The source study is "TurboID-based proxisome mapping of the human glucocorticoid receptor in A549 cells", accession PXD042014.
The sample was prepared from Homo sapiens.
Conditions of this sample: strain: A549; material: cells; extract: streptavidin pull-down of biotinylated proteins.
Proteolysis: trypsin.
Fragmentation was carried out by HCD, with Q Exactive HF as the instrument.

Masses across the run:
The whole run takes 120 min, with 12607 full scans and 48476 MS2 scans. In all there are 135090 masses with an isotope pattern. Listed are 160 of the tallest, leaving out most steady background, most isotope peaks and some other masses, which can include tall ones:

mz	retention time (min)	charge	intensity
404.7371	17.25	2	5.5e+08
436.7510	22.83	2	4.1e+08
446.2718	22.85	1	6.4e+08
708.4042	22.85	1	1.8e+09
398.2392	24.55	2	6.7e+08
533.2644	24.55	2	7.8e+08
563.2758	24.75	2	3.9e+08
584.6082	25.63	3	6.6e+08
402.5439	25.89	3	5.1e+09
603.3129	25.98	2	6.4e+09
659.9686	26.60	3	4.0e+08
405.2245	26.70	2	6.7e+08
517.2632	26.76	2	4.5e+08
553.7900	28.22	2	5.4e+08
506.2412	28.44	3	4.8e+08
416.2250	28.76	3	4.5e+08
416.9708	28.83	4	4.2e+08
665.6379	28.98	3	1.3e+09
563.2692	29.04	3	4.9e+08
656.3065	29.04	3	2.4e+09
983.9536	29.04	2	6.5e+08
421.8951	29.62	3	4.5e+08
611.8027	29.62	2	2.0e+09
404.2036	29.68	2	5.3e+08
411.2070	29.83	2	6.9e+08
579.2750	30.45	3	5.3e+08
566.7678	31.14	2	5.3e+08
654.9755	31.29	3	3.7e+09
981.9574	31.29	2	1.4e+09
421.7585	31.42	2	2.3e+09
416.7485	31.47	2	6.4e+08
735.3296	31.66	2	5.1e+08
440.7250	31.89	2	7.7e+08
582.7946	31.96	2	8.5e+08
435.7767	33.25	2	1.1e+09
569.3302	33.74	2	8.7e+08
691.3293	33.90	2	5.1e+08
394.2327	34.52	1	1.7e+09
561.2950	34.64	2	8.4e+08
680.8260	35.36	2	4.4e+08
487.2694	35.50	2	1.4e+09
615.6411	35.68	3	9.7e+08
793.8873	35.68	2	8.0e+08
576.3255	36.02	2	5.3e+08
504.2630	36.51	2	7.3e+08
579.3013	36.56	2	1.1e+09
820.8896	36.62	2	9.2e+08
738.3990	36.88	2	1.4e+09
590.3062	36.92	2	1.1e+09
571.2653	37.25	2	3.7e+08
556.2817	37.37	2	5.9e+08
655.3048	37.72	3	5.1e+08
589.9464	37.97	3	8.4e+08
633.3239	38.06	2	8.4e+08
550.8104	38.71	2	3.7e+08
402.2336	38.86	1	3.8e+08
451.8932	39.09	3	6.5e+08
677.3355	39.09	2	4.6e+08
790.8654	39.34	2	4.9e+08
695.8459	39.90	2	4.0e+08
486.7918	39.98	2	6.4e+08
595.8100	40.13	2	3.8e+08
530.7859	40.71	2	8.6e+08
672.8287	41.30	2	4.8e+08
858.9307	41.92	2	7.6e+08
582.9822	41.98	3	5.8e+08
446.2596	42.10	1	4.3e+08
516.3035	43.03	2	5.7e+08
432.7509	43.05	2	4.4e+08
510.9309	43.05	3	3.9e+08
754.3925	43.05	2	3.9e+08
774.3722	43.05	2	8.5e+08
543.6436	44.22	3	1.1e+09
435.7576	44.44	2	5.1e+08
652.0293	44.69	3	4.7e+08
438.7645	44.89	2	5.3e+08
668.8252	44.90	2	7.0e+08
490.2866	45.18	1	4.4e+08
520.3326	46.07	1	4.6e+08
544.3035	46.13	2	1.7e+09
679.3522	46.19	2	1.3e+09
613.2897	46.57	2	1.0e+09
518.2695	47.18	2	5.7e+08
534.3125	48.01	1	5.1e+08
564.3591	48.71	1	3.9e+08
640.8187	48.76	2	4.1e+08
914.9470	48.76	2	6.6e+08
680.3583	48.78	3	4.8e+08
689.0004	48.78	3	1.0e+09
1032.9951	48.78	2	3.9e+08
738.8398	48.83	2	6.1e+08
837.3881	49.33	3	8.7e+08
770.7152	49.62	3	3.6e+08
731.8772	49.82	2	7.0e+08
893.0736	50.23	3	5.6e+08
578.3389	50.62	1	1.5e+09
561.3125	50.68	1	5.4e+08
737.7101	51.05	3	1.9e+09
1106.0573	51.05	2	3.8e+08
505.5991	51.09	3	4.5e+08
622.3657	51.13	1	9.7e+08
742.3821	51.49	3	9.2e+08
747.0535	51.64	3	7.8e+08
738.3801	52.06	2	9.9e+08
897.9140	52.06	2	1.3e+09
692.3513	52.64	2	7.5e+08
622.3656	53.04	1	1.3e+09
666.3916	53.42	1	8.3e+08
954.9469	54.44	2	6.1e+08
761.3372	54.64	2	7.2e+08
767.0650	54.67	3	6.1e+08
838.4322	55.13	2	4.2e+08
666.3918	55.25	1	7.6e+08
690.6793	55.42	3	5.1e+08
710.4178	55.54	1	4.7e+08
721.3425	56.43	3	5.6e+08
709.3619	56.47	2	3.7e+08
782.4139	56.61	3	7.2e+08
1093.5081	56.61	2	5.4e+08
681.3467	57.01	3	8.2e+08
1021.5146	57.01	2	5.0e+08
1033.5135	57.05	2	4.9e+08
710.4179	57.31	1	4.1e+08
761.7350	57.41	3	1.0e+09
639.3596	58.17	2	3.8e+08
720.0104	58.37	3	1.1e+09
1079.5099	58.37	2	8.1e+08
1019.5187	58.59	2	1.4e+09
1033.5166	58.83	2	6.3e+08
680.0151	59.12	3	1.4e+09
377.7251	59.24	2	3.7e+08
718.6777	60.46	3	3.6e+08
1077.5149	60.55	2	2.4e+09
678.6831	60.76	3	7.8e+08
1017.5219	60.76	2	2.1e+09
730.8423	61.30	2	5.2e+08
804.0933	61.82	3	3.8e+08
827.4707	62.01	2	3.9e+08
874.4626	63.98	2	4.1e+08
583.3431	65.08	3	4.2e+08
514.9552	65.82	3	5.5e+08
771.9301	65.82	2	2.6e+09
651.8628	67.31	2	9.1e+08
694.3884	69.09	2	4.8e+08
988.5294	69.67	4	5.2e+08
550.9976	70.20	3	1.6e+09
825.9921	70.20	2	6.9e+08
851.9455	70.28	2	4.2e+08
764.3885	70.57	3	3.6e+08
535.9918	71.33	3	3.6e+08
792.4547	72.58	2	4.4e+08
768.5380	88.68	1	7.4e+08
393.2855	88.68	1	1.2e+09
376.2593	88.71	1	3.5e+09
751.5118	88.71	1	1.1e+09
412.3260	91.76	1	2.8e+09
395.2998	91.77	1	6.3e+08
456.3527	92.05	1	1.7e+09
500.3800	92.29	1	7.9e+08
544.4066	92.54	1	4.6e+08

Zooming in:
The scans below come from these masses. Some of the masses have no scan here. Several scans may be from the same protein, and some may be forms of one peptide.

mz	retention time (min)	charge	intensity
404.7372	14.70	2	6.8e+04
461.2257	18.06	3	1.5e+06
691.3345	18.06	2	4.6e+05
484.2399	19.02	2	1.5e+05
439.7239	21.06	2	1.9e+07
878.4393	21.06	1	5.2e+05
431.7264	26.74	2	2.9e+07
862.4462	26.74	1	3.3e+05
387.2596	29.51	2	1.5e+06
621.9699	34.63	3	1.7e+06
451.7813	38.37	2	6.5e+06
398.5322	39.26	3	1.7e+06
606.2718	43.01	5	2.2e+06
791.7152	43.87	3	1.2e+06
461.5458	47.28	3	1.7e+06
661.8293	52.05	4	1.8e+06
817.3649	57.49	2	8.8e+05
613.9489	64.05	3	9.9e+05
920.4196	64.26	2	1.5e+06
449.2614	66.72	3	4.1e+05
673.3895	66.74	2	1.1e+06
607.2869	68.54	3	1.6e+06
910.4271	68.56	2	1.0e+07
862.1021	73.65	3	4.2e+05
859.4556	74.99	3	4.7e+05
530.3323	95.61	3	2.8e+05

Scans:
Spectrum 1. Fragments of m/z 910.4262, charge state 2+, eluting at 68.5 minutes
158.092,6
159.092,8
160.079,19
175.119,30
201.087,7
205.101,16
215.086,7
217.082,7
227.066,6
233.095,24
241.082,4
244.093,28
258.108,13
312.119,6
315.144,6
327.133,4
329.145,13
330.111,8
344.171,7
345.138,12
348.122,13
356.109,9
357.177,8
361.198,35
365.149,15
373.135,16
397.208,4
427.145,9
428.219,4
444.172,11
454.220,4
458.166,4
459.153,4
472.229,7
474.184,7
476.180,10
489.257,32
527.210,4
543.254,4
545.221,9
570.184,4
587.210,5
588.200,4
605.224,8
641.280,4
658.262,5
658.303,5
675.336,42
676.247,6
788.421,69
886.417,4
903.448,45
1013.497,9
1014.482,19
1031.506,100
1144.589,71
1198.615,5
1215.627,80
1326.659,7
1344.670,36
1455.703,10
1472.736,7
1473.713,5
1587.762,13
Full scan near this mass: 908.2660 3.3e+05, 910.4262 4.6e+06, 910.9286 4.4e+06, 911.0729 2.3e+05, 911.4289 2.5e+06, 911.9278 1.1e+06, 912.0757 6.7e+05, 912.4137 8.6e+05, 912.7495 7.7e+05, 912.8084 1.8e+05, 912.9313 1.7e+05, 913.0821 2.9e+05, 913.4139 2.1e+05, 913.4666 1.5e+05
Assignment: MTDQEAIQDLWQWR - confident
Protein: Nucleophosmin (NPM1, P06748)
Matched peaks: 175.119 is y1 | 361.198 is y2 | 489.257 is y3 | 675.336 is y4 | 788.421 is y5 | 903.448 is y6 | 1031.506 is y7 | 1144.589 is y8 | 1215.627 is y9 | 1344.670 is y10 | 1472.736 is y11 | 1587.762 is y12 | 233.095 is b2 | 348.122 is b3 | 476.180 is b4 | 605.224 is b5 | 158.092 is y1-NH3 | 344.171 is y2-NH3 | 472.229 is y3-NH3 | 886.417 is y6-NH3 | 1013.497 is y7-H2O | 1014.482 is y7-NH3 | 1326.659 is y10-H2O | 1455.703 is y11-NH3 | 215.086 is b2-H2O | 330.111 is b3-H2O | 458.166 is b4-H2O | 459.153 is b4-NH3 | 587.210 is b5-H2O | 588.200 is b5-NH3 | 205.101 is a2 | 201.087 is internal EA | 217.082 is internal TD | 244.093 is internal DQ | 258.108 is internal QE | 315.144 is internal WQ | 327.133 is internal TDQ-H2O | 329.145 is internal QEA | 345.138 is internal TDQ | 357.177 is internal IQD | 373.135 is internal DQE | 444.172 is internal DQEA | 474.184 is internal TDQE | 543.254 is internal QDLW | 159.092 is imm W

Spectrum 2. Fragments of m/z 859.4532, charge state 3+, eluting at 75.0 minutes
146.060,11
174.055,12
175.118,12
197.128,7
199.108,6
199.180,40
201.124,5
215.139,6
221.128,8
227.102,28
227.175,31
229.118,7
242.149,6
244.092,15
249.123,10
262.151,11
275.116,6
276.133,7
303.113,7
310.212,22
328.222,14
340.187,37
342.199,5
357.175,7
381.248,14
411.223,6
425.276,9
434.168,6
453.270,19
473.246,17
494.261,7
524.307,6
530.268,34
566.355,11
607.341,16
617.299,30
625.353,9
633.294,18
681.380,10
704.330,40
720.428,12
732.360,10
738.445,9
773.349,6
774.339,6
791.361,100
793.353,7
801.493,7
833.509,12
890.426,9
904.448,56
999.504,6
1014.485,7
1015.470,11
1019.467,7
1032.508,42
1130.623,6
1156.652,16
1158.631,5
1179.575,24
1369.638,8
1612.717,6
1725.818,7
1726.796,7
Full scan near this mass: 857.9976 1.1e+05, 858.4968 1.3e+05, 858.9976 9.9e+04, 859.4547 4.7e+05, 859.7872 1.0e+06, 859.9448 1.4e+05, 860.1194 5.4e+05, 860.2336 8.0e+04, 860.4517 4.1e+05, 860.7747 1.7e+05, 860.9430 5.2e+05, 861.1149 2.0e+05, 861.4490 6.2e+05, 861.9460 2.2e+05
Assignment: LLTAPELILDQW[Trp->Kynurenin]FQLSSSGPNSR - fairly confident
Protein: Extended synaptotagmin-1 (ESYT1, Q9BSJ8)
Matched peaks: 175.118 is y1 | 262.151 is y2 | 473.246 is y4 | 530.268 is y5 | 617.299 is y6 | 704.330 is y7 | 791.361 is y8 | 904.448 is y9 | 1032.508 is y10 | 1179.575 is y11 | 1369.638 is y12 | 1612.717 is y14 | 1725.818 is y15 | 227.175 is b2 | 328.222 is b3 | 625.353 is b6 | 738.445 is b7 | 773.349 is y8-H2O | 774.339 is y8-NH3 | 1014.485 is y10-H2O | 1015.470 is y10-NH3 | 310.212 is b3-H2O | 381.248 is b4-H2O | 607.341 is b6-H2O | 720.428 is b7-H2O | 833.509 is b8-H2O | 199.180 is a2 | 197.128 is internal LT-H2O | 199.108 is internal PE-CO | 201.124 is internal LS | 215.139 is internal LT | 227.102 is internal PE | 229.118 is internal LD | 242.149 is internal QL | 244.092 is internal DQ | 276.133 is internal FQ | 340.187 is internal PEL | 342.199 is internal ILD | 357.175 is internal LDQ | 411.223 is internal APEL | 434.168 is internal DQW[Trp->Kynurenin] | 453.270 is internal PELI | 566.355 is internal PELIL | 681.380 is internal PELILD

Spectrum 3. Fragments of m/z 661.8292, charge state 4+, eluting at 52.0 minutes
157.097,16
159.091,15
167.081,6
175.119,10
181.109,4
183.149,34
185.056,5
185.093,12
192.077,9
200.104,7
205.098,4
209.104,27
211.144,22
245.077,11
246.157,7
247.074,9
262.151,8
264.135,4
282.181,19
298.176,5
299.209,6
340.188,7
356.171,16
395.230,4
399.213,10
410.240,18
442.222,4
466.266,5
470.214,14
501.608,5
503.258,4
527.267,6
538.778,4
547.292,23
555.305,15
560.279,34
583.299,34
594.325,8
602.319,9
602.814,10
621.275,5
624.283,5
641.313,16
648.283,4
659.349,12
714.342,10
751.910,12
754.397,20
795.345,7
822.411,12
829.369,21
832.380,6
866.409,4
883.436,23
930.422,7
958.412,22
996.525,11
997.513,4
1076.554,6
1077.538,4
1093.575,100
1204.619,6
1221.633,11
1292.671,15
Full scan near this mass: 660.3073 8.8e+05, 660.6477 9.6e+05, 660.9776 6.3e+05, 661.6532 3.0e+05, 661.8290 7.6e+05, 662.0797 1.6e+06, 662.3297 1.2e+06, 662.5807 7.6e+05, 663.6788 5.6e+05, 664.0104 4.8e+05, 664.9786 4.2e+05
Assignment: AHFGGIMDEPSPLAQPLELNQHSR - confident
Protein: Isoform 4 of Acetyl-CoA carboxylase 1 (ACACA, Q13085-4)
Matched peaks: 175.119 is y1 | 262.151 is y2 | 399.213 is y3 | 527.267 is y4 | 264.135 is y4++ | 641.313 is y5 | 754.397 is y6 | 883.436 is y7 | 442.222 is y7++ | 996.525 is y8 | 1093.575 is y9 | 547.292 is y9++ | 1221.633 is y10 | 1292.671 is y11 | 751.910 is y13++ | 501.608 is y13+++ | 209.104 is b2 | 356.171 is b3 | 470.214 is b5 | 583.299 is b6 | 714.342 is b7 | 829.369 is b8 | 958.412 is b9 | 624.283 is y5-NH3 | 866.409 is y7-NH3 | 1076.554 is y9-NH3 | 538.778 is y9-NH3++ | 1204.619 is y10-NH3 | 602.319 is y10-H2O++ | 602.814 is y10-NH3++ | 181.109 is a2 | 555.305 is a6 | 157.097 is internal PS-CO | 167.081 is internal PS-H2O | 183.149 is internal PL-CO | 185.093 is internal PS | 200.104 is internal AQ | 205.098 is internal FG | 211.144 is internal PL | 245.077 is internal DE | 247.074 is internal MD | 282.181 is internal PLA | 298.176 is internal SPL | 340.188 is internal PLE | 395.230 is internal PSPL | 410.240 is internal PLAQ | 466.266 is internal PSPLA | 594.325 is internal PSPLAQ

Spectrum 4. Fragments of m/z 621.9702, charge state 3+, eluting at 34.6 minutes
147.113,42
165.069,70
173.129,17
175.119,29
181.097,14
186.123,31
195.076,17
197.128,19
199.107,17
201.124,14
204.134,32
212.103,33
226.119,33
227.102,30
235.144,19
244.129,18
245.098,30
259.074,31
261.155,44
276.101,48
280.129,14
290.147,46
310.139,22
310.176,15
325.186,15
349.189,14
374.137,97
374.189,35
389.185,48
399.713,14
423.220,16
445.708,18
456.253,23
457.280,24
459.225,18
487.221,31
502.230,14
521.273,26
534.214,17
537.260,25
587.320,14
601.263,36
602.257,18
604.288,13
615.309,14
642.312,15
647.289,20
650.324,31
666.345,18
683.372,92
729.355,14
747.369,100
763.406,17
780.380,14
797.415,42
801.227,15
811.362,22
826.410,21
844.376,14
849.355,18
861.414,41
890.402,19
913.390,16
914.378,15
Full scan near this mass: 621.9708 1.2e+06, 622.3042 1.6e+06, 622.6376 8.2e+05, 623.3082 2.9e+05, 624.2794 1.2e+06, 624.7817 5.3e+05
Assignment: MQLKPM[Dioxidation]EINPEM[Oxidation]LNK - tentative; alternatively M[Dioxidation]QLKPMEINPEM[Oxidation]LNK - doubtful
The site of the modification is ambiguous.
Protein: Ubiquitin carboxyl-terminal hydrolase isozyme L1 (UCHL1, P09936)
Matched peaks for the leading candidate: 147.113 is y1 | 261.155 is y2 | 521.273 is y4 | 650.324 is y5 | 747.369 is y6 | 374.189 is y6++ | 861.414 is y7 | 890.402 is b7 | 445.708 is b7++ | 244.129 is y2-NH3 | 683.372 is y6-CH4SO | 729.355 is y6-H2O | 797.415 is y7-CH4SO | 325.186 is internal INP | 374.137 is internal PEM[Oxidation] | 389.185 is internal KPM[Dioxidation] | 487.221 is internal PEM[Oxidation]L | 601.263 is internal PEM[Oxidation]LN

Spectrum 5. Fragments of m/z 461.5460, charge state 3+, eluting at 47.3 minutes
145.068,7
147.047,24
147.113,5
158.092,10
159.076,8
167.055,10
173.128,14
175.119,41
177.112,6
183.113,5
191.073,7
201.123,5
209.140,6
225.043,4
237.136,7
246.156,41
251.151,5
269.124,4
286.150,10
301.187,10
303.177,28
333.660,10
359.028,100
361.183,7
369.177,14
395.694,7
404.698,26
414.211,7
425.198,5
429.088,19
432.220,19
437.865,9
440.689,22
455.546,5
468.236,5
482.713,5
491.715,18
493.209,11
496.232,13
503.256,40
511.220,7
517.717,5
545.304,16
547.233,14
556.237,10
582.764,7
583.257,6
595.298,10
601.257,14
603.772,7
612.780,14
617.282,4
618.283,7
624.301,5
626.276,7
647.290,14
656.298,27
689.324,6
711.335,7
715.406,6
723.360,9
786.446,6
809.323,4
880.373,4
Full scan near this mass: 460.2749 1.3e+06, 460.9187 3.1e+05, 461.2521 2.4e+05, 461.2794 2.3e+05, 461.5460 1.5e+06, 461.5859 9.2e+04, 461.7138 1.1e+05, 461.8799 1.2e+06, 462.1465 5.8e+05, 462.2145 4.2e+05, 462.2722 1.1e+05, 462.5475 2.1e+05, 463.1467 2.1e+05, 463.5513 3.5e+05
Assignment: REQECYAAEQR - fairly confident
Protein: Coiled-coil domain-containing protein 15 (CCDC15, Q0P6D6)
Matched peaks: 175.119 is y1 | 303.177 is y2 | 432.220 is y3 | 503.256 is y4 | 369.177 is y6++ | 286.150 is b2 | 414.211 is b3 | 809.323 is b6 | 440.689 is b7++ | 158.092 is y1-NH3 | 269.124 is b2-NH3

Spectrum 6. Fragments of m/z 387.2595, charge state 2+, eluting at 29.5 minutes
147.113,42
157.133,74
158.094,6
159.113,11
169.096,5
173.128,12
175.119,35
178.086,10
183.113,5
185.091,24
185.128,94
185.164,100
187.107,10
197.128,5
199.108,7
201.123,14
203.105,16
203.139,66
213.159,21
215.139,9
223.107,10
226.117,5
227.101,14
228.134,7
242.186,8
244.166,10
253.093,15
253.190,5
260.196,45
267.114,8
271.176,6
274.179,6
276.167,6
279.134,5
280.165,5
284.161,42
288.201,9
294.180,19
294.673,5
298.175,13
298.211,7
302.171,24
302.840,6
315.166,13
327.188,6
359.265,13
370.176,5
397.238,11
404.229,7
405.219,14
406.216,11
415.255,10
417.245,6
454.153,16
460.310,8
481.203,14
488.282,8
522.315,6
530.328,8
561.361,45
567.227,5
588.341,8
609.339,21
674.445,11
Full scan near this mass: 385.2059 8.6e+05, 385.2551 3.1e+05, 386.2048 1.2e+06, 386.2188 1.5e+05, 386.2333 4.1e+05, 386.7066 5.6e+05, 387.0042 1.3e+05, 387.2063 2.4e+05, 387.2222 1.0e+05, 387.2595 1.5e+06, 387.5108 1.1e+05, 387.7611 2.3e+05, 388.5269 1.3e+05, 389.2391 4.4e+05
Assignment: VITTVLK - confident
Protein: Golgin subfamily A member 4 (GOLGA4, Q13439)
Matched peaks: 147.113 is y1 | 260.196 is y2 | 359.265 is y3 | 460.310 is y4 | 561.361 is y5 | 674.445 is y6 | 213.159 is b2 | 415.255 is b4 | 242.186 is y2-H2O | 185.164 is a2 | 284.161 is internal TTV-H2O | 302.171 is internal TTV

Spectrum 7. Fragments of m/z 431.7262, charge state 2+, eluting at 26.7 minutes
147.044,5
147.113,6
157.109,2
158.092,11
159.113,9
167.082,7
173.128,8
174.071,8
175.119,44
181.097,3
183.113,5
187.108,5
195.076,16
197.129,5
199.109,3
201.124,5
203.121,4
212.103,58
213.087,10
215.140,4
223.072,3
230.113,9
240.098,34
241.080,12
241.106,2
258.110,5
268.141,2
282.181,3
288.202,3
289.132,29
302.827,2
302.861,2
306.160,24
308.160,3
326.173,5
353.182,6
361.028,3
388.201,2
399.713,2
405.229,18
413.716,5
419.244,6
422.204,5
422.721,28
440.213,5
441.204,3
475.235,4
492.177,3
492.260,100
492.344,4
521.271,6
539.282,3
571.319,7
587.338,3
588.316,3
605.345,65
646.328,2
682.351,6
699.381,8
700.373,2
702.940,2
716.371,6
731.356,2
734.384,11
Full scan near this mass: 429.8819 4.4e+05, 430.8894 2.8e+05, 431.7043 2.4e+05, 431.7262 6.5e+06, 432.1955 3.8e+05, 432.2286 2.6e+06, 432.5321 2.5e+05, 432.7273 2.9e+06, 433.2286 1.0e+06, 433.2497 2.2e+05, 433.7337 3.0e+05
Assignment: EQLSVMR - confident
Protein: Echinoderm microtubule-associated protein-like 4 (EML4, Q9HC35) (or a close relative)
Matched peaks: 175.119 is y1 | 306.160 is y2 | 405.229 is y3 | 492.260 is y4 | 605.345 is y5 | 258.110 is b2 | 157.109 is y1-H2O | 158.092 is y1-NH3 | 289.132 is y2-NH3 | 388.201 is y3-NH3 | 475.235 is y4-NH3 | 587.338 is y5-H2O | 588.316 is y5-NH3 | 716.371 is y6-NH3 | 240.098 is b2-H2O | 241.080 is b2-NH3 | 353.182 is b3-H2O | 440.213 is b4-H2O | 539.282 is b5-H2O | 230.113 is a2 | 422.721 is prec-H2O++ | 159.113 is internal SV-CO | 173.128 is internal LS-CO | 183.113 is internal LS-H2O | 187.108 is internal SV | 201.124 is internal LS

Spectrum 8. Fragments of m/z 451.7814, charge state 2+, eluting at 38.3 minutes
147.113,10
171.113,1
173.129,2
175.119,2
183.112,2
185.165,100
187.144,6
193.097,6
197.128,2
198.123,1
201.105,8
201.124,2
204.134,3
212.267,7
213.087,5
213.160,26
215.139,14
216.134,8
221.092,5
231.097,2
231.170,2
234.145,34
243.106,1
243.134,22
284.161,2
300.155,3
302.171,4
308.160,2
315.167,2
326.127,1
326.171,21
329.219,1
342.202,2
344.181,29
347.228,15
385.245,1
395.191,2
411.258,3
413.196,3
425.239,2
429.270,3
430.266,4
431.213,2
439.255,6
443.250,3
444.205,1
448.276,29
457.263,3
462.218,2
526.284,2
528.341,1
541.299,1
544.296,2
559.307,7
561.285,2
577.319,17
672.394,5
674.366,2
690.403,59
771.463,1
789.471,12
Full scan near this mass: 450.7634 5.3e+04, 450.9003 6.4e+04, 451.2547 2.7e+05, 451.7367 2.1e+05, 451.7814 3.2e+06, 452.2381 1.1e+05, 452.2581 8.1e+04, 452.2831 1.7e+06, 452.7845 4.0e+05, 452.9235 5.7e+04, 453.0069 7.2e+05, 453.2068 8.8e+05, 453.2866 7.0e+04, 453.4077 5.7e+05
Assignment: LVLETLSK - confident
Protein: AT-rich interactive domain-containing protein 1A (ARID1A, O14497)
Matched peaks: 147.113 is y1 | 234.145 is y2 | 347.228 is y3 | 448.276 is y4 | 577.319 is y5 | 690.403 is y6 | 789.471 is y7 | 213.160 is b2 | 216.134 is y2-H2O | 329.219 is y3-H2O | 430.266 is y4-H2O | 559.307 is y5-H2O | 672.394 is y6-H2O | 771.463 is y7-H2O | 185.165 is a2 | 173.129 is internal LS-CO | 183.112 is internal LS-H2O | 187.144 is internal TL-CO | 197.128 is internal TL-H2O | 201.124 is internal LS | 213.087 is internal ET-H2O | 215.139 is internal TL | 231.097 is internal ET | 243.134 is internal LE | 284.161 is internal TLS-H2O | 302.171 is internal TLS | 326.171 is internal LET-H2O | 342.202 is internal VLE | 344.181 is internal LET | 431.213 is internal ETLS | 443.250 is internal VLET | 457.263 is internal LETL

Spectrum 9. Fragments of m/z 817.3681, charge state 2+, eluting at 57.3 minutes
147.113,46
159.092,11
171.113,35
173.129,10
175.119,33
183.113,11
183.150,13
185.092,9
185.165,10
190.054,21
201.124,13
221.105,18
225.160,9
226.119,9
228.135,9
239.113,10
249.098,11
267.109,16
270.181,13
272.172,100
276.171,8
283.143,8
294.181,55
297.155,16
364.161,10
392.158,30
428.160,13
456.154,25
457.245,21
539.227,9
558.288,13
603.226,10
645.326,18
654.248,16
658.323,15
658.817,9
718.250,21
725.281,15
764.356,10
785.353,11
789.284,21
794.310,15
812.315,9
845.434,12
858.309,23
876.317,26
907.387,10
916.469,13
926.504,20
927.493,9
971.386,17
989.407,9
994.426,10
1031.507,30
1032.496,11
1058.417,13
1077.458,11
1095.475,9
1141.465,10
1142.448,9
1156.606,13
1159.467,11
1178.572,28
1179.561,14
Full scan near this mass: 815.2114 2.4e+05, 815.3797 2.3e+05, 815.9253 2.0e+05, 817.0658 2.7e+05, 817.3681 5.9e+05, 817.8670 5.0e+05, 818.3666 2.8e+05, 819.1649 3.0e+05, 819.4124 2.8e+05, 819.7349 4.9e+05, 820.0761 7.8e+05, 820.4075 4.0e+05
Assignment: [Acetyl]-M[Oxidation]EHFDASLSTYFK - confident
Protein: Very long chain fatty acid elongase 5 (ELOVL5, Q9NYP7)
Matched peaks: 147.113 is y1 | 294.181 is y2 | 457.245 is y3 | 558.288 is y4 | 645.326 is y5 | 845.434 is y7 | 916.469 is y8 | 1031.507 is y9 | 1178.572 is y10 | 658.323 is y11++ | 190.054 is b1 | 456.154 is b3 | 603.226 is b4 | 718.250 is b5 | 789.284 is b6 | 876.317 is b7 | 989.407 is b8 | 276.171 is y2-H2O | 392.158 is b3-CH4SO | 539.227 is b4-CH4SO | 654.248 is b5-CH4SO | 858.309 is b7-H2O | 971.386 is b8-H2O | 1058.417 is b9-H2O | 1159.467 is b10-H2O | 428.160 is a3 | 173.129 is internal SL-CO | 183.113 is internal SL-H2O | 201.124 is internal SL | 239.113 is internal EH-CO | 249.098 is internal EH-H2O | 267.109 is internal EH

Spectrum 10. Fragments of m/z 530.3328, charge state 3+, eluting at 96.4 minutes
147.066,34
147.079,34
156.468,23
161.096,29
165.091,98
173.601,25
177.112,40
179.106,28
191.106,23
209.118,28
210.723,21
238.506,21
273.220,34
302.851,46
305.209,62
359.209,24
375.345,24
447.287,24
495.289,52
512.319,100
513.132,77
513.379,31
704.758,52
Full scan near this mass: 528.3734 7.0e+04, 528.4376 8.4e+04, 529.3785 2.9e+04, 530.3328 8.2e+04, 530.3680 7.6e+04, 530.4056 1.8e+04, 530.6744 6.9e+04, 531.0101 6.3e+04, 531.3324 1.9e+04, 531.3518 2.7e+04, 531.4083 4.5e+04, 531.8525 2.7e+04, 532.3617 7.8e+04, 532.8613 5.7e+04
Assignment: unidentified

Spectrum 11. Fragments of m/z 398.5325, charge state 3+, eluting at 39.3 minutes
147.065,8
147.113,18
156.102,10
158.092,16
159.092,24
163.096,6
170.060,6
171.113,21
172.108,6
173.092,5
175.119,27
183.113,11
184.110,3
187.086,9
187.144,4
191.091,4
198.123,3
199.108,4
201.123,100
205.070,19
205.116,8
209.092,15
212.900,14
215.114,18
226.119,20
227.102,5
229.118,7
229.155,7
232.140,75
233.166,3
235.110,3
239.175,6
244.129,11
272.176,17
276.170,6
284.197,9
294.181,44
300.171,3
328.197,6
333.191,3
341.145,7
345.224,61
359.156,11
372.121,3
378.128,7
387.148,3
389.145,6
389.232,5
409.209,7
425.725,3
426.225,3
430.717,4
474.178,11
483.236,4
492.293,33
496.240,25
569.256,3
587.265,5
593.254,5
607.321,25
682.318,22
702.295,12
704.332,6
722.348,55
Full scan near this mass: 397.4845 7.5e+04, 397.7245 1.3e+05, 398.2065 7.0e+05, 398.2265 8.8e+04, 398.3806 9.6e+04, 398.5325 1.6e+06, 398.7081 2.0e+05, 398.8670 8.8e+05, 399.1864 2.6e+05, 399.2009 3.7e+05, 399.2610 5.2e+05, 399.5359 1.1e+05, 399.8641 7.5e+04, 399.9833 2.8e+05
Assignment: DLDKDDFLGR - confident
Protein: Extended synaptotagmin-1 (ESYT1, Q9BSJ8)
Matched peaks: 175.119 is y1 | 232.140 is y2 | 345.224 is y3 | 492.293 is y4 | 607.321 is y5 | 722.348 is y6 | 425.725 is y7++ | 483.236 is y8++ | 229.118 is b2 | 587.265 is b5 | 702.295 is b6 | 158.092 is y1-NH3 | 215.114 is y2-NH3 | 328.197 is y3-NH3 | 704.332 is y6-H2O | 569.256 is b5-H2O | 201.123 is a2 | 171.113 is internal LG | 244.129 is internal DK | 359.156 is internal DKD | 378.128 is internal DDF | 426.225 is y7++ isotope

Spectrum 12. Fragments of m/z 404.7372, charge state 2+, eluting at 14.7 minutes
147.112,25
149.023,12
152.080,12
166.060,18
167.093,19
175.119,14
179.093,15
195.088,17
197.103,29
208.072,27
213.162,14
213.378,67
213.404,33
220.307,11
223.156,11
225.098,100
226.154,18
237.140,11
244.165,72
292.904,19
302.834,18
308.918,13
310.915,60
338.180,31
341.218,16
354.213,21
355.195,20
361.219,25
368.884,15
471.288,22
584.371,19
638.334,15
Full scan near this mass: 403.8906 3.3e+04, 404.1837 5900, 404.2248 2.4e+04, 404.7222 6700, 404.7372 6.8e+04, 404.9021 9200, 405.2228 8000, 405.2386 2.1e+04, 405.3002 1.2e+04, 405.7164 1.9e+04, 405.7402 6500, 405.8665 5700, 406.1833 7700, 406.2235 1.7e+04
Assignment: SHLVQPK - confident
Protein: Golgin subfamily A member 4 (GOLGA4, Q13439)
Matched peaks: 147.112 is y1 | 244.165 is y2 | 471.288 is y4 | 584.371 is y5 | 361.219 is y6++ | 225.098 is b2 | 338.180 is b3 | 226.154 is y2-H2O | 354.213 is y3-H2O | 355.195 is y3-NH3 | 197.103 is a2 | 341.218 is internal LVQ

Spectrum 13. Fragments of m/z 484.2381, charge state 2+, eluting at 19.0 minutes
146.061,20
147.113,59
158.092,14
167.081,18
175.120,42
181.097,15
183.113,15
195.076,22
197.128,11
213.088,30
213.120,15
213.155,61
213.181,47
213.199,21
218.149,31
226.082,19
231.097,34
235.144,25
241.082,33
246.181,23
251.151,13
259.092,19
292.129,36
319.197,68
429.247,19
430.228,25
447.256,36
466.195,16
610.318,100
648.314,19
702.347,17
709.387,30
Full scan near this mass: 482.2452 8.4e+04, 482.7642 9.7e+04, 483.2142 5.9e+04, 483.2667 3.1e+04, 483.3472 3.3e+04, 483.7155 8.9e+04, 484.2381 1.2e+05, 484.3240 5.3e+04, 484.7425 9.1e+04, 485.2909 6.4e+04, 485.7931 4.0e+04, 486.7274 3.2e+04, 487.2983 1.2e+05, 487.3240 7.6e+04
Assignment: EEVYQTAK - fairly confident
Protein: Short-chain dehydrogenase/reductase 3 (DHRS3, O75911)
Matched peaks: 147.113 is y1 | 218.149 is y2 | 319.197 is y3 | 447.256 is y4 | 610.318 is y5 | 709.387 is y6 | 259.092 is b2 | 429.247 is y4-H2O | 430.228 is y4-NH3 | 241.082 is b2-H2O | 231.097 is a2 | 292.129 is internal YQ

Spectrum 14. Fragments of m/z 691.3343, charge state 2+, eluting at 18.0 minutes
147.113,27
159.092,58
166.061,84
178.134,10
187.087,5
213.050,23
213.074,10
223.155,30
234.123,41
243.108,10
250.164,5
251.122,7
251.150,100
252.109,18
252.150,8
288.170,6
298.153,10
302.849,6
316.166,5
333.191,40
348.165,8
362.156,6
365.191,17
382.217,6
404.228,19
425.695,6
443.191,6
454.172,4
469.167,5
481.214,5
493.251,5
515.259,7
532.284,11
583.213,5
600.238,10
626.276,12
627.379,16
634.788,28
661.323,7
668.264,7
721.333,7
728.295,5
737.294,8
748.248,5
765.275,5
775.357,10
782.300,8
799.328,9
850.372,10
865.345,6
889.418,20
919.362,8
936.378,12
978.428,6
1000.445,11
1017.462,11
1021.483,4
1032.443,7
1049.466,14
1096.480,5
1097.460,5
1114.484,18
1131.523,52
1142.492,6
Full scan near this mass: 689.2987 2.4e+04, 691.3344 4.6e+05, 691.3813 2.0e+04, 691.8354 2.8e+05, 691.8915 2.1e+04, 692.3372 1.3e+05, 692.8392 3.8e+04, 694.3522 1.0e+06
Assignment: IHNQNNEQAWK - confident
Protein: Holocytochrome c-type synthase (HCCS, P53701)
Matched peaks: 147.113 is y1 | 333.191 is y2 | 404.228 is y3 | 532.284 is y4 | 661.323 is y5 | 775.357 is y6 | 889.418 is y7 | 1017.462 is y8 | 1131.523 is y9 | 634.788 is y10++ | 251.150 is b2 | 365.191 is b3 | 493.251 is b4 | 721.333 is b6 | 850.372 is b7 | 425.695 is b7++ | 978.428 is b8 | 1049.466 is b9 | 316.166 is y2-NH3 | 515.259 is y4-NH3 | 1000.445 is y8-NH3 | 1114.484 is y9-NH3 | 626.276 is y10-NH3++ | 348.165 is b3-NH3 | 481.214 is b8-NH3++ | 1032.443 is b9-NH3 | 223.155 is a2 | 243.108 is internal NQ | 252.109 is internal HN | 159.092 is imm W

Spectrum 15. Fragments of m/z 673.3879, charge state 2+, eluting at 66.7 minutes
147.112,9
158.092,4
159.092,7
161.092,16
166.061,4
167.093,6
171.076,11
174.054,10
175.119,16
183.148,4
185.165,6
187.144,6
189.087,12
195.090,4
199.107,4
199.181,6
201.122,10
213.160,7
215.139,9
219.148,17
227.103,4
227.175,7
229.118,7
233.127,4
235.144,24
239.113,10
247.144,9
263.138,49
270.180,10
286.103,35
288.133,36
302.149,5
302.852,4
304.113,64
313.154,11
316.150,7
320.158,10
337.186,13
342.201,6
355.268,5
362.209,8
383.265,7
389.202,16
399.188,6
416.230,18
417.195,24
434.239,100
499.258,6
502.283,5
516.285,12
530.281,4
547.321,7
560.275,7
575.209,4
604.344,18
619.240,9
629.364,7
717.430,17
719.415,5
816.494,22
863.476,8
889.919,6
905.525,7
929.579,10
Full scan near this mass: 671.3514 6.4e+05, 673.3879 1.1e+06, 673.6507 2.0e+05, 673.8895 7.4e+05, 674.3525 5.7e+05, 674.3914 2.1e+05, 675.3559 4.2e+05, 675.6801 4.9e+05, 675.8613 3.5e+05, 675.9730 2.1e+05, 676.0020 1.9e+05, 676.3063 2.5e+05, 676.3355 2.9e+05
Assignment: TSDLIVLGLPW[Trp->Kynurenin]K - fairly confident
Protein: TAR DNA-binding protein 43 (TARDBP, Q13148)
Matched peaks: 147.112 is y1 | 337.186 is y2 | 434.239 is y3 | 547.321 is y4 | 604.344 is y5 | 717.430 is y6 | 816.494 is y7 | 929.579 is y8 | 189.087 is b2 | 304.113 is b3 | 417.195 is b4 | 530.281 is b5 | 320.158 is y2-NH3 | 416.230 is y3-H2O | 171.076 is b2-H2O | 286.103 is b3-H2O | 399.188 is b4-H2O | 161.092 is a2 | 389.202 is a4 | 502.283 is a5 | 185.165 is internal IV-CO | 199.181 is internal LI-CO | 201.122 is internal DL-CO | 213.160 is internal IV | 227.175 is internal LI | 229.118 is internal DL | 270.180 is internal VLG | 288.133 is internal PW[Trp->Kynurenin] | 316.150 is internal SDL | 342.201 is internal DLI | 383.265 is internal IVLG | 159.092 is imm W

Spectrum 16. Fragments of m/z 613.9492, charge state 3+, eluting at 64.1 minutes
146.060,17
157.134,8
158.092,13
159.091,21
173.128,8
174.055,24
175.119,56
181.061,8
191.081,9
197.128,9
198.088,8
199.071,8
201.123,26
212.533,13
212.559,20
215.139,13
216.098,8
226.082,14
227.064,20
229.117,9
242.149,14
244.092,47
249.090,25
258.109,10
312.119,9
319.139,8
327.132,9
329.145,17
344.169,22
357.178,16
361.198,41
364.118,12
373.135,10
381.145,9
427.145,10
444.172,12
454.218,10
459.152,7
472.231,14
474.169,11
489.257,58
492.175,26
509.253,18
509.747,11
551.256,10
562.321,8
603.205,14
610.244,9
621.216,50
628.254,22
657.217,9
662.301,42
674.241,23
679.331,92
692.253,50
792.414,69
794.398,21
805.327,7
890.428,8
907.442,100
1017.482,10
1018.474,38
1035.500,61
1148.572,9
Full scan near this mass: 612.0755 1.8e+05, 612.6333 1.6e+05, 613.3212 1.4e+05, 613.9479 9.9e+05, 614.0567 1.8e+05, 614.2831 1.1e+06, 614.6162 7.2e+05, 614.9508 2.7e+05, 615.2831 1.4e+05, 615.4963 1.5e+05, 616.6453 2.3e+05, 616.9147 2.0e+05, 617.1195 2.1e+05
Compared with scan 1, this peptide measures about 19.99 Da heavier. Shared peaks include scan 1's y1, y2 and y3.
Assignment: M[Oxidation]TDQEAIQDLW[Trp->Kynurenin]QWR - fairly confident
Protein: Nucleophosmin (NPM1, P06748)
Matched peaks: 175.119 is y1 | 361.198 is y2 | 489.257 is y3 | 679.331 is y4 | 792.414 is y5 | 907.442 is y6 | 1035.500 is y7 | 1148.572 is y8 | 249.090 is b2 | 364.118 is b3 | 492.175 is b4 | 621.216 is b5 | 692.253 is b6 | 158.092 is y1-NH3 | 344.169 is y2-NH3 | 472.231 is y3-NH3 | 662.301 is y4-NH3 | 1017.482 is y7-H2O | 1018.474 is y7-NH3 | 509.253 is y7-H2O++ | 474.169 is b4-H2O | 603.205 is b5-H2O | 628.254 is b6-CH4SO | 674.241 is b6-H2O | 201.123 is internal DL-CO | 216.098 is internal DQ-CO | 229.117 is internal DL | 242.149 is internal IQ | 244.092 is internal DQ | 258.109 is internal QE | 319.139 is internal W[Trp->Kynurenin]Q | 329.145 is internal QEA | 357.178 is internal IQD | 373.135 is internal DQE | 444.172 is internal DQEA | 159.091 is imm W

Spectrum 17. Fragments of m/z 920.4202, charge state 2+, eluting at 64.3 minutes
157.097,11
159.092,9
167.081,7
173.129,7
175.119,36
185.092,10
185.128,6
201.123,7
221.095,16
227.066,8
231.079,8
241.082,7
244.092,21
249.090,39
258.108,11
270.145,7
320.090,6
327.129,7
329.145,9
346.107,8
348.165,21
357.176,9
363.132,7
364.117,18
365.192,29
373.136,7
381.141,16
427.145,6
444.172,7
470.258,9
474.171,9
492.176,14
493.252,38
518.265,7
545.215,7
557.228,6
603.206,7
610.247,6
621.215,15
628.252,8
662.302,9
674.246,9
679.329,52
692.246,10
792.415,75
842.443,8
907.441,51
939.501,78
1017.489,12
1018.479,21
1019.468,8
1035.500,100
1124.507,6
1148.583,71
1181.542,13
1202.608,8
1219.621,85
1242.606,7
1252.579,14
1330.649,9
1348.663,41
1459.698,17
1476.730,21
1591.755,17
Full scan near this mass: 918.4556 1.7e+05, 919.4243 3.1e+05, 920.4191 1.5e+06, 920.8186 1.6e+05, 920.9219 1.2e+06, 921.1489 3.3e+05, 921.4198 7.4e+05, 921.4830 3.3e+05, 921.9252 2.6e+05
Same neutral mass as scan 16, in a different charge state and at about the same time. A modification may sit on another residue here, which would move the fragments between the two sites. The peaks in common include that scan's b4, b5, y1, y4, y5, y6, y7 and y8.
Assignment: M[Oxidation]TDQEAIQDLWQW[Trp->Kynurenin]R - fairly confident
Protein: Nucleophosmin (NPM1, P06748)
Matched peaks: 175.119 is y1 | 365.192 is y2 | 493.252 is y3 | 679.329 is y4 | 792.415 is y5 | 907.441 is y6 | 1035.500 is y7 | 1148.583 is y8 | 1219.621 is y9 | 1348.663 is y10 | 1476.730 is y11 | 1591.755 is y12 | 249.090 is b2 | 364.117 is b3 | 492.176 is b4 | 621.215 is b5 | 348.165 is y2-NH3 | 662.302 is y4-NH3 | 1017.489 is y7-H2O | 1018.479 is y7-NH3 | 1330.649 is y10-H2O | 1459.698 is y11-NH3 | 185.092 is b2-CH4SO | 231.079 is b2-H2O | 346.107 is b3-H2O | 603.206 is b5-H2O | 628.252 is b6-CH4SO | 674.246 is b6-H2O | 221.095 is a2 | 185.128 is internal AI | 244.092 is internal DQ | 258.108 is internal QE | 329.145 is internal QEA | 357.176 is internal IQD | 373.136 is internal DQE | 444.172 is internal DQEA | 470.258 is internal IQDL | 159.092 is imm W

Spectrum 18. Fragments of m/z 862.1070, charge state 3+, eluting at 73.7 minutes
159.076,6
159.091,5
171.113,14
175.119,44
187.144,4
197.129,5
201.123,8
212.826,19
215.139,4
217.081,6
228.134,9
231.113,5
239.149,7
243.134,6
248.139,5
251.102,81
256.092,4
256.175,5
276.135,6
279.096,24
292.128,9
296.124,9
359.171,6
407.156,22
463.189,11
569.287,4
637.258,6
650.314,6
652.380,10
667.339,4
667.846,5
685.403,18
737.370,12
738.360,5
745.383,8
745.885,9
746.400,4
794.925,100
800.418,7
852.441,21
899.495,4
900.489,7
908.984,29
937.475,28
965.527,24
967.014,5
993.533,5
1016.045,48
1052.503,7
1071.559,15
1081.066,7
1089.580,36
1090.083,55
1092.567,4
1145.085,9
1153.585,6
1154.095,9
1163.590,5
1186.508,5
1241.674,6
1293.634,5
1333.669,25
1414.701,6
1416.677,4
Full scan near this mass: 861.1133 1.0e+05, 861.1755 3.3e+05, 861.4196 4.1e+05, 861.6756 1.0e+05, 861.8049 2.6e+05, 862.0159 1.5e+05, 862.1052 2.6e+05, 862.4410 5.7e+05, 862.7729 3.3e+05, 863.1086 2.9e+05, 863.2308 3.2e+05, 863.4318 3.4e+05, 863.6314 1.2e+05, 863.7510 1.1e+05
Assignment: DYQFTILDVRPALDSLSAVW[Trp->Kynurenin]DR - fairly confident
Protein: Holocytochrome c-type synthase (HCCS, P53701)
Matched peaks: 175.119 is y1 | 937.475 is y8 | 1052.503 is y9 | 1333.669 is y12 | 667.339 is y12++ | 745.383 is y13++ | 794.925 is y14++ | 852.441 is y15++ | 908.984 is y16++ | 965.527 is y17++ | 1016.045 is y18++ | 1089.580 is y19++ | 279.096 is b2 | 407.156 is b3 | 463.189 is y3-NH3 | 1081.066 is y19-NH3++ | 1145.085 is y20-NH3++ | 637.258 is b5-H2O | 251.102 is a2 | 159.076 is internal SA | 171.113 is internal AV | 187.144 is internal TI-CO | 197.129 is internal TI-H2O | 201.123 is internal SL | 215.139 is internal TI | 248.139 is internal QF-CO | 256.175 is internal VR | 276.135 is internal QF | 292.128 is internal YQ | 159.091 is imm W | 667.846 is y12++ isotope | 745.885 is y13++ isotope | 1090.083 is y19++ isotope

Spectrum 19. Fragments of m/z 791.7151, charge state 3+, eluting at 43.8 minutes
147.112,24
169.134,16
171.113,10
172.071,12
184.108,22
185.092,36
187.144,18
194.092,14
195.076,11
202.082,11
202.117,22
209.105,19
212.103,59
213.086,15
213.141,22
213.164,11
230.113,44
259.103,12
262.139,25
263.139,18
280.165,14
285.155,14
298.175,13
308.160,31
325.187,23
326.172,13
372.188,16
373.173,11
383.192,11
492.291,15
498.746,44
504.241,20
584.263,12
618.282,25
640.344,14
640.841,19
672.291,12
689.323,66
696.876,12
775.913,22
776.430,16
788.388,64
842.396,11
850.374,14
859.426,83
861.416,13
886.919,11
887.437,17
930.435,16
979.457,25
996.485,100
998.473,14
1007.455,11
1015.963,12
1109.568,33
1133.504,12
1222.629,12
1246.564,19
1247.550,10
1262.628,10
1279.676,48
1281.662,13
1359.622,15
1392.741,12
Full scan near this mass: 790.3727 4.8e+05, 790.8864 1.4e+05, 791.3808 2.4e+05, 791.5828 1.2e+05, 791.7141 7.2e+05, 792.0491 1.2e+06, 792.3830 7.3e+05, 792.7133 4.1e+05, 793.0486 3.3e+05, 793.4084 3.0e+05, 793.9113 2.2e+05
Assignment: QTIGNSC[Cysteinyl]GTIGLIHAVANNQDK - fairly confident
Protein: Ubiquitin carboxyl-terminal hydrolase isozyme L1 (UCHL1, P09936)
Matched peaks: 147.112 is y1 | 262.139 is y2 | 504.241 is y4 | 618.282 is y5 | 689.323 is y6 | 788.388 is y7 | 859.426 is y8 | 996.485 is y9 | 498.746 is y9++ | 1109.568 is y10 | 1279.676 is y12 | 640.344 is y12++ | 1392.741 is y13 | 696.876 is y13++ | 775.913 is y15++ | 886.919 is y16++ | 930.435 is y17++ | 1015.963 is y19++ | 230.113 is b2 | 372.188 is y3-H2O | 373.173 is y3-NH3 | 672.291 is y6-NH3 | 842.396 is y8-NH3 | 979.457 is y9-NH3 | 1262.628 is y12-NH3 | 1007.455 is y19-NH3++ | 212.103 is b2-H2O | 213.086 is b2-NH3 | 325.187 is b3-H2O | 326.172 is b3-NH3 | 383.192 is b4-NH3 | 584.263 is b6-NH3 | 1246.564 is b12-H2O | 1247.550 is b12-NH3 | 1359.622 is b13-H2O | 202.117 is a2 | 171.113 is internal IG | 172.071 is internal GN | 202.082 is internal NS | 209.105 is internal HA | 259.103 is internal GNS | 285.155 is internal IGN | 640.841 is y12++ isotope

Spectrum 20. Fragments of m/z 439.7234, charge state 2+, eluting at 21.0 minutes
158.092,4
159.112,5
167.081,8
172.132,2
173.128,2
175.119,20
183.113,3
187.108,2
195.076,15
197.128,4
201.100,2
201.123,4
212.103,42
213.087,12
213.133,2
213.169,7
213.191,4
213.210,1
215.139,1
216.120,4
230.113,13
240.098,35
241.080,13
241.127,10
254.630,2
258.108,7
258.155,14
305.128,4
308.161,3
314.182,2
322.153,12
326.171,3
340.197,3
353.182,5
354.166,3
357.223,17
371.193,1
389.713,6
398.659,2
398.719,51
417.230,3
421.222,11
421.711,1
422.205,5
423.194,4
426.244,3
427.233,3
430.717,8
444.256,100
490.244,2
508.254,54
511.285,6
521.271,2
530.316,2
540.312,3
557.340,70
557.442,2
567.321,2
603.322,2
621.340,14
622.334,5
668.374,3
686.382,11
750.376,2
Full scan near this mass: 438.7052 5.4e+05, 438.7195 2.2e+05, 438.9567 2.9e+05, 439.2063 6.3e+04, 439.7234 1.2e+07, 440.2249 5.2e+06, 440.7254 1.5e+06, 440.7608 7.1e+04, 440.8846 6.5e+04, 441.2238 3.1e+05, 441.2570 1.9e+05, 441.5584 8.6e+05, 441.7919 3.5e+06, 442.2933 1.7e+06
Compared with scan 7, the neutral mass is about 15.99 Da heavier. The peaks in common include that scan's b2 and y1. Moved by the same mass: that scan's y2 to 322.153, y3 to 421.222, y4 to 508.254, y5 to 621.340.
Assignment: EQLSVM[Oxidation]R - confident
Protein: Echinoderm microtubule-associated protein-like 4 (EML4, Q9HC35) (or a close relative)
Matched peaks: 175.119 is y1 | 322.153 is y2 | 421.222 is y3 | 508.254 is y4 | 254.630 is y4++ | 621.340 is y5 | 258.108 is b2 | 371.193 is b3 | 158.092 is y1-NH3 | 258.155 is y2-CH4SO | 305.128 is y2-NH3 | 357.223 is y3-CH4SO | 444.256 is y4-CH4SO | 490.244 is y4-H2O | 557.340 is y5-CH4SO | 603.322 is y5-H2O | 240.098 is b2-H2O | 241.080 is b2-NH3 | 353.182 is b3-H2O | 354.166 is b3-NH3 | 230.113 is a2 | 430.717 is prec-H2O++

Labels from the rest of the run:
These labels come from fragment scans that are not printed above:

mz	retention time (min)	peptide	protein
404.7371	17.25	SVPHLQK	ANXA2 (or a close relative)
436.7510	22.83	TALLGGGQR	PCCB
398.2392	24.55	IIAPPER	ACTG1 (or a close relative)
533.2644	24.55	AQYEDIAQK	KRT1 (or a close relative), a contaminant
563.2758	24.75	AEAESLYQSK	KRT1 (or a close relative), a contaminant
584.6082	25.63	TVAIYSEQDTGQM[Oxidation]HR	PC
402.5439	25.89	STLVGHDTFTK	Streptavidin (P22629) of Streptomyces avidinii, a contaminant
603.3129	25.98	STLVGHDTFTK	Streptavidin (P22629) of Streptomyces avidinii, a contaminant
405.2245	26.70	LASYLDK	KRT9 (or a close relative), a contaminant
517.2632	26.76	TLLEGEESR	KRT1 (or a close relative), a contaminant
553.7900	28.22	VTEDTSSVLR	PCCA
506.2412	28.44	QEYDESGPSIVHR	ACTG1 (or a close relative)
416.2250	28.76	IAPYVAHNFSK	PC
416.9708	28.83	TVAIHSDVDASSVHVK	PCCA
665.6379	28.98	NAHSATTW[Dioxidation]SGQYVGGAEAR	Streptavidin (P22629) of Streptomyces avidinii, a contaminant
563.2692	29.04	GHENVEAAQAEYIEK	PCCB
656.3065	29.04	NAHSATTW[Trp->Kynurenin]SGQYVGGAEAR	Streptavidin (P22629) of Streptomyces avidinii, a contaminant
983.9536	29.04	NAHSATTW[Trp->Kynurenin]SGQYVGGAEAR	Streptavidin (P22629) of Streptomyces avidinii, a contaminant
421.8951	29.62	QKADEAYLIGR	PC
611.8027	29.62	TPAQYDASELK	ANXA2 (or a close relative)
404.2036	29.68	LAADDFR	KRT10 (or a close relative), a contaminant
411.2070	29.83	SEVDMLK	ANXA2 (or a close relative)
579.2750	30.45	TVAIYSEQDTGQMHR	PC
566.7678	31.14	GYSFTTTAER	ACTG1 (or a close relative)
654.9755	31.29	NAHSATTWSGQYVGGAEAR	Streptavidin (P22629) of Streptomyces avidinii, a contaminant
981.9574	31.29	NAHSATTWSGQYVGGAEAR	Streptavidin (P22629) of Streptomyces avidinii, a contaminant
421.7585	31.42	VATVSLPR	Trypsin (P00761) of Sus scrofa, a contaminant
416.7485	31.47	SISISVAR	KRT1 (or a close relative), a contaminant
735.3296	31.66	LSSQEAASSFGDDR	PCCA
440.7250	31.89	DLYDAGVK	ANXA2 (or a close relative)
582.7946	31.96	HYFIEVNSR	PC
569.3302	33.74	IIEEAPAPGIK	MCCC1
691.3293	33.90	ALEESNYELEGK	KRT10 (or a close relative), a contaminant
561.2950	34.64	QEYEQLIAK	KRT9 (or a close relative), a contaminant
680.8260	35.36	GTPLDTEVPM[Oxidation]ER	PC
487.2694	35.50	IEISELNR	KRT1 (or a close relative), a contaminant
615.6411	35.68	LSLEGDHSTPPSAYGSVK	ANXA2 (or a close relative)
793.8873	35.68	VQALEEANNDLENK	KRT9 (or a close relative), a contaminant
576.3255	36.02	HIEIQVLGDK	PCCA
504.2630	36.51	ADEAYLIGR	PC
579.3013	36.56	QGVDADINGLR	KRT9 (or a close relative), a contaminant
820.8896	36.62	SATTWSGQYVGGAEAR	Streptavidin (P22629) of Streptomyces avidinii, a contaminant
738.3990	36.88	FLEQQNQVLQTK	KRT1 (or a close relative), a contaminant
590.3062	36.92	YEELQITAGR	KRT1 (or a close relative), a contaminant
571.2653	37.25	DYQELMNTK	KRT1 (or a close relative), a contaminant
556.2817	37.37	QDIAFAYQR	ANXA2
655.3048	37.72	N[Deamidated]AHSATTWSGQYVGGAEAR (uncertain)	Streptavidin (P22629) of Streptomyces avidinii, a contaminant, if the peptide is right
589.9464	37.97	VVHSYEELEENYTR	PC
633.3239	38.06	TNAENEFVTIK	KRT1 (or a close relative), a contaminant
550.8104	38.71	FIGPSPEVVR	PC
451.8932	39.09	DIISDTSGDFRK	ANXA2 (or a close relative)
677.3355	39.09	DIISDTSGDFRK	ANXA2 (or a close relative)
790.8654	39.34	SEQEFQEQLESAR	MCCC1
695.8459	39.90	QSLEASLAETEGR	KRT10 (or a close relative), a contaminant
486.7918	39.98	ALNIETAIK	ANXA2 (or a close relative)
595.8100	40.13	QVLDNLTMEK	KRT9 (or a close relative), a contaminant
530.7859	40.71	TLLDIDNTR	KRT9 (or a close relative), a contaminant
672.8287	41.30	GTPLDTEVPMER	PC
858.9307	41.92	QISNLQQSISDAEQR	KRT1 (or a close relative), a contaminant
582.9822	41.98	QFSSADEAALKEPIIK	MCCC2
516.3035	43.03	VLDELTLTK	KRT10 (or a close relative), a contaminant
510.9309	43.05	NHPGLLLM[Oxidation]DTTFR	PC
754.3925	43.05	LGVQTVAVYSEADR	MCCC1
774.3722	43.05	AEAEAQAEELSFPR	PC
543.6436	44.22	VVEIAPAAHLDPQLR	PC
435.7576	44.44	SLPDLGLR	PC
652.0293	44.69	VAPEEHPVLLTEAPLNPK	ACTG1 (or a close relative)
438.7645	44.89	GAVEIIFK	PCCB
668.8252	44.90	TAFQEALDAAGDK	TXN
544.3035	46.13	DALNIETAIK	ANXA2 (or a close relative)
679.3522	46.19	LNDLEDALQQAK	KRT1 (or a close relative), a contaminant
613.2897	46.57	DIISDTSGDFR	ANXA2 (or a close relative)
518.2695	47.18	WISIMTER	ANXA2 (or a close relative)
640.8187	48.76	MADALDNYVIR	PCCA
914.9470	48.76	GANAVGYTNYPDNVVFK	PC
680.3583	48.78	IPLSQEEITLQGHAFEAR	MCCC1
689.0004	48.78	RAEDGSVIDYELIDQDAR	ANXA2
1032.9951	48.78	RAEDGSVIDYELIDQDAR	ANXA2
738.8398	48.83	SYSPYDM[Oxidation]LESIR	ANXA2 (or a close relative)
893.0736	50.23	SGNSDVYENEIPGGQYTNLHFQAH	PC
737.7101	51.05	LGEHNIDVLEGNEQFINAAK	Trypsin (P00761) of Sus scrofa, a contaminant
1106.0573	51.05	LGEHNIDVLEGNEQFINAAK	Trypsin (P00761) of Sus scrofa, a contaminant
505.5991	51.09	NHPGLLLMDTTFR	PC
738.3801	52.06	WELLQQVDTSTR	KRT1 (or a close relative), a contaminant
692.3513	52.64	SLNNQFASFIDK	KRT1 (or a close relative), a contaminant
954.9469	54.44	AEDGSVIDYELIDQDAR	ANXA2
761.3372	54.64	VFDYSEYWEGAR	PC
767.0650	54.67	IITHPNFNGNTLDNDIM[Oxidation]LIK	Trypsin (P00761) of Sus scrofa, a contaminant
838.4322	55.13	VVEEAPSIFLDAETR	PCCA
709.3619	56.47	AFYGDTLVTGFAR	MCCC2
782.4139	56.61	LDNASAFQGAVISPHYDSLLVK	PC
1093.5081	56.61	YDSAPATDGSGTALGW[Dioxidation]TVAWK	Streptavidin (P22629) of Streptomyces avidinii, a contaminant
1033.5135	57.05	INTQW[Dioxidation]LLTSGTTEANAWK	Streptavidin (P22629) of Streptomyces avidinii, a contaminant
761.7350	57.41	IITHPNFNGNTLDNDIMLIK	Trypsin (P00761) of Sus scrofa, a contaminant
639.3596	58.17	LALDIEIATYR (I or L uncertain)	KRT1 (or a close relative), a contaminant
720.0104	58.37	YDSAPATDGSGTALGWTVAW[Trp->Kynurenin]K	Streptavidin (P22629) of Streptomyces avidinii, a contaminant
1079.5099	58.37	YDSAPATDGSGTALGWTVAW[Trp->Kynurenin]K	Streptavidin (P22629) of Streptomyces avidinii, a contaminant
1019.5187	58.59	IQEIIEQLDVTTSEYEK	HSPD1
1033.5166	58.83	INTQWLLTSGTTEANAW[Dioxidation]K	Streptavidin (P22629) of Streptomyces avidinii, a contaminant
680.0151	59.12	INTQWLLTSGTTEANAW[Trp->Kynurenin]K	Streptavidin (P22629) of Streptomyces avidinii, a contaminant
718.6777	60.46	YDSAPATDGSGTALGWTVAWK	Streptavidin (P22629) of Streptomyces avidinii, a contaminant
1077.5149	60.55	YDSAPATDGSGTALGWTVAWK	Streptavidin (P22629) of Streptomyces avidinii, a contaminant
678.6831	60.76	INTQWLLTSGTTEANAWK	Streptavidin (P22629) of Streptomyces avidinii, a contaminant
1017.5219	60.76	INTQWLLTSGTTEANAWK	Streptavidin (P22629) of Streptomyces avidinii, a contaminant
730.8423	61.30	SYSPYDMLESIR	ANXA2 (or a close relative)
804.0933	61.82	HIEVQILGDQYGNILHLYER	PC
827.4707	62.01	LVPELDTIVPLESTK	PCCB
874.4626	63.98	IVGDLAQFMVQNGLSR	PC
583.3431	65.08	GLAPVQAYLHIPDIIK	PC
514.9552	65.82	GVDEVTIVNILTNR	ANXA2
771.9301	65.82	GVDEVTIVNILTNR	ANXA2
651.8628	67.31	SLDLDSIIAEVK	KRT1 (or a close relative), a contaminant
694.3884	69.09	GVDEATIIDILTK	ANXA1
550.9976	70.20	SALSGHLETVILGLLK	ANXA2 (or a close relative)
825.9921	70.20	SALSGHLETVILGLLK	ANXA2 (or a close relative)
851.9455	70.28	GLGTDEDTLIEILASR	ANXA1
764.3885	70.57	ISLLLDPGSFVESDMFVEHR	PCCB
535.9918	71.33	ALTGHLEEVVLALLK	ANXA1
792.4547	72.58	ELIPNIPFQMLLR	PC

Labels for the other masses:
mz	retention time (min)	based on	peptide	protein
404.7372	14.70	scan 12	SHLVQPK	GOLGA4
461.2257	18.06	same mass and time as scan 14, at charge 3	IHNQNNEQAWK	HCCS
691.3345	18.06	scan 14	IHNQNNEQAWK	HCCS
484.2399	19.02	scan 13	EEVYQTAK	DHRS3
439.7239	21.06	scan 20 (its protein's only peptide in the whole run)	EQLSVM[Oxidation]R	EML4 (or a close relative) (rests on one peptide)
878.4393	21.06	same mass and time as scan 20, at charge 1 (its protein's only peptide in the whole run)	EQLSVM[Oxidation]R	EML4 (or a close relative) (rests on one peptide)
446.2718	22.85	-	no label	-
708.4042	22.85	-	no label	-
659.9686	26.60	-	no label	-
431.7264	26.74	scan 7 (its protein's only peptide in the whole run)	EQLSVMR	EML4 (or a close relative) (rests on one peptide)
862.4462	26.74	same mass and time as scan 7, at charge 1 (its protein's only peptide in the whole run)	EQLSVMR	EML4 (or a close relative) (rests on one peptide)
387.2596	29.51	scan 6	VITTVLK	GOLGA4
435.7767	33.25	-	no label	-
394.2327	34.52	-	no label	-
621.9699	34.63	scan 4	MQLKPM[Dioxidation]EINPEM[Oxidation]LNK (site uncertain)	UCHL1
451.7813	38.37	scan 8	LVLETLSK	ARID1A
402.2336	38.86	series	probably an ethoxylated polymer, in a series with steps of C2H4O	-
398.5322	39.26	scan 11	DLDKDDFLGR	ESYT1
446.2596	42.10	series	probably an ethoxylated polymer, in a series with steps of C2H4O	-
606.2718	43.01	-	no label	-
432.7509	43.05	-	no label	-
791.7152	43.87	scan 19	QTIGNSC[Cysteinyl]GTIGLIHAVANNQDK	UCHL1
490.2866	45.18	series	probably an ethoxylated polymer, in a series with steps of C2H4O	-
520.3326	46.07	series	probably an ethoxylated polymer, in a series with steps of C2H4O	-
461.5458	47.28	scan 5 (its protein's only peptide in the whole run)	REQECYAAEQR	CCDC15 (rests on one peptide)
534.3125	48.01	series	probably an ethoxylated polymer, in a series with steps of C2H4O	-
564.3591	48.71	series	probably an ethoxylated polymer, in a series with steps of C2H4O	-
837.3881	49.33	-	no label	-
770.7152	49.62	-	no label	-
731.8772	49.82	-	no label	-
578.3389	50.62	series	probably an ethoxylated polymer, in a series with steps of C2H4O	-
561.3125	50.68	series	probably an ethoxylated polymer, in a series with steps of C2H4O	-
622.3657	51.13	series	probably an ethoxylated polymer, in a series with steps of C2H4O	-
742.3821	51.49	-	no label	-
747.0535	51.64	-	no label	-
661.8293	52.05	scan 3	AHFGGIMDEPSPLAQPLELNQHSR	ACACA
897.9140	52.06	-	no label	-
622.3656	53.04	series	probably an ethoxylated polymer, in a series with steps of C2H4O	-
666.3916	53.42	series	probably an ethoxylated polymer, in a series with steps of C2H4O	-
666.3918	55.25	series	probably an ethoxylated polymer, in a series with steps of C2H4O	-
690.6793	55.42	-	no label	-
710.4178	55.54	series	probably an ethoxylated polymer, in a series with steps of C2H4O	-
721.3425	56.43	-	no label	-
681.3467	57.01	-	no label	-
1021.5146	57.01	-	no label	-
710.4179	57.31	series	probably an ethoxylated polymer, in a series with steps of C2H4O	-
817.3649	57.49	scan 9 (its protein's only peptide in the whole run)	[Acetyl]-M[Oxidation]EHFDASLSTYFK	ELOVL5 (rests on one peptide)
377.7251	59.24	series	probably an ethoxylated polymer, in a series with steps of C2H4O	-
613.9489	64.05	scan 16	M[Oxidation]TDQEAIQDLW[Trp->Kynurenin]QWR	NPM1
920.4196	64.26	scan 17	M[Oxidation]TDQEAIQDLWQW[Trp->Kynurenin]R	NPM1
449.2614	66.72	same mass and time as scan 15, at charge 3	TSDLIVLGLPW[Trp->Kynurenin]K	TARDBP
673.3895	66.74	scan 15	TSDLIVLGLPW[Trp->Kynurenin]K	TARDBP
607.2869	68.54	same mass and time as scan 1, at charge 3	MTDQEAIQDLWQWR	NPM1
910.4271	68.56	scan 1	MTDQEAIQDLWQWR	NPM1
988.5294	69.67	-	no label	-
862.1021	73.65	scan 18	DYQFTILDVRPALDSLSAVW[Trp->Kynurenin]DR	HCCS
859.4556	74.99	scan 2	LLTAPELILDQW[Trp->Kynurenin]FQLSSSGPNSR	ESYT1
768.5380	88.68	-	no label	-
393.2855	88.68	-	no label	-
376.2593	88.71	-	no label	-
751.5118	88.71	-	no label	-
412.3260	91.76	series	probably an ethoxylated polymer, in a series with steps of C2H4O	-
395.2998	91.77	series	probably an ethoxylated polymer, in a series with steps of C2H4O	-
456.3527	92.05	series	probably an ethoxylated polymer, in a series with steps of C2H4O	-
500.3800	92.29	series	probably an ethoxylated polymer, in a series with steps of C2H4O	-
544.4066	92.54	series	probably an ethoxylated polymer, in a series with steps of C2H4O	-
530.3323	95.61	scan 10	no label	-

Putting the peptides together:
- Scans 2 and 11: 2 peptides of Extended synaptotagmin-1 (ESYT1, Q9BSJ8). These scans cover residues 564-586 and 724-733 of its 1104 residues.
- Scans 4 and 19: 2 peptides of Ubiquitin carboxyl-terminal hydrolase isozyme L1 (UCHL1, P09936). These scans cover residues 1-15 and 84-105 of its 223 residues.
- Scans 6 and 12: 2 peptides of Golgin subfamily A member 4 (GOLGA4, Q13439). These scans cover residues 1910-1916 and 2197-2203 of its 2230 residues.
- Scans 14 and 18: 2 peptides of Holocytochrome c-type synthase (HCCS, P53701). These scans cover residues 153-163 and 237-258 of its 268 residues.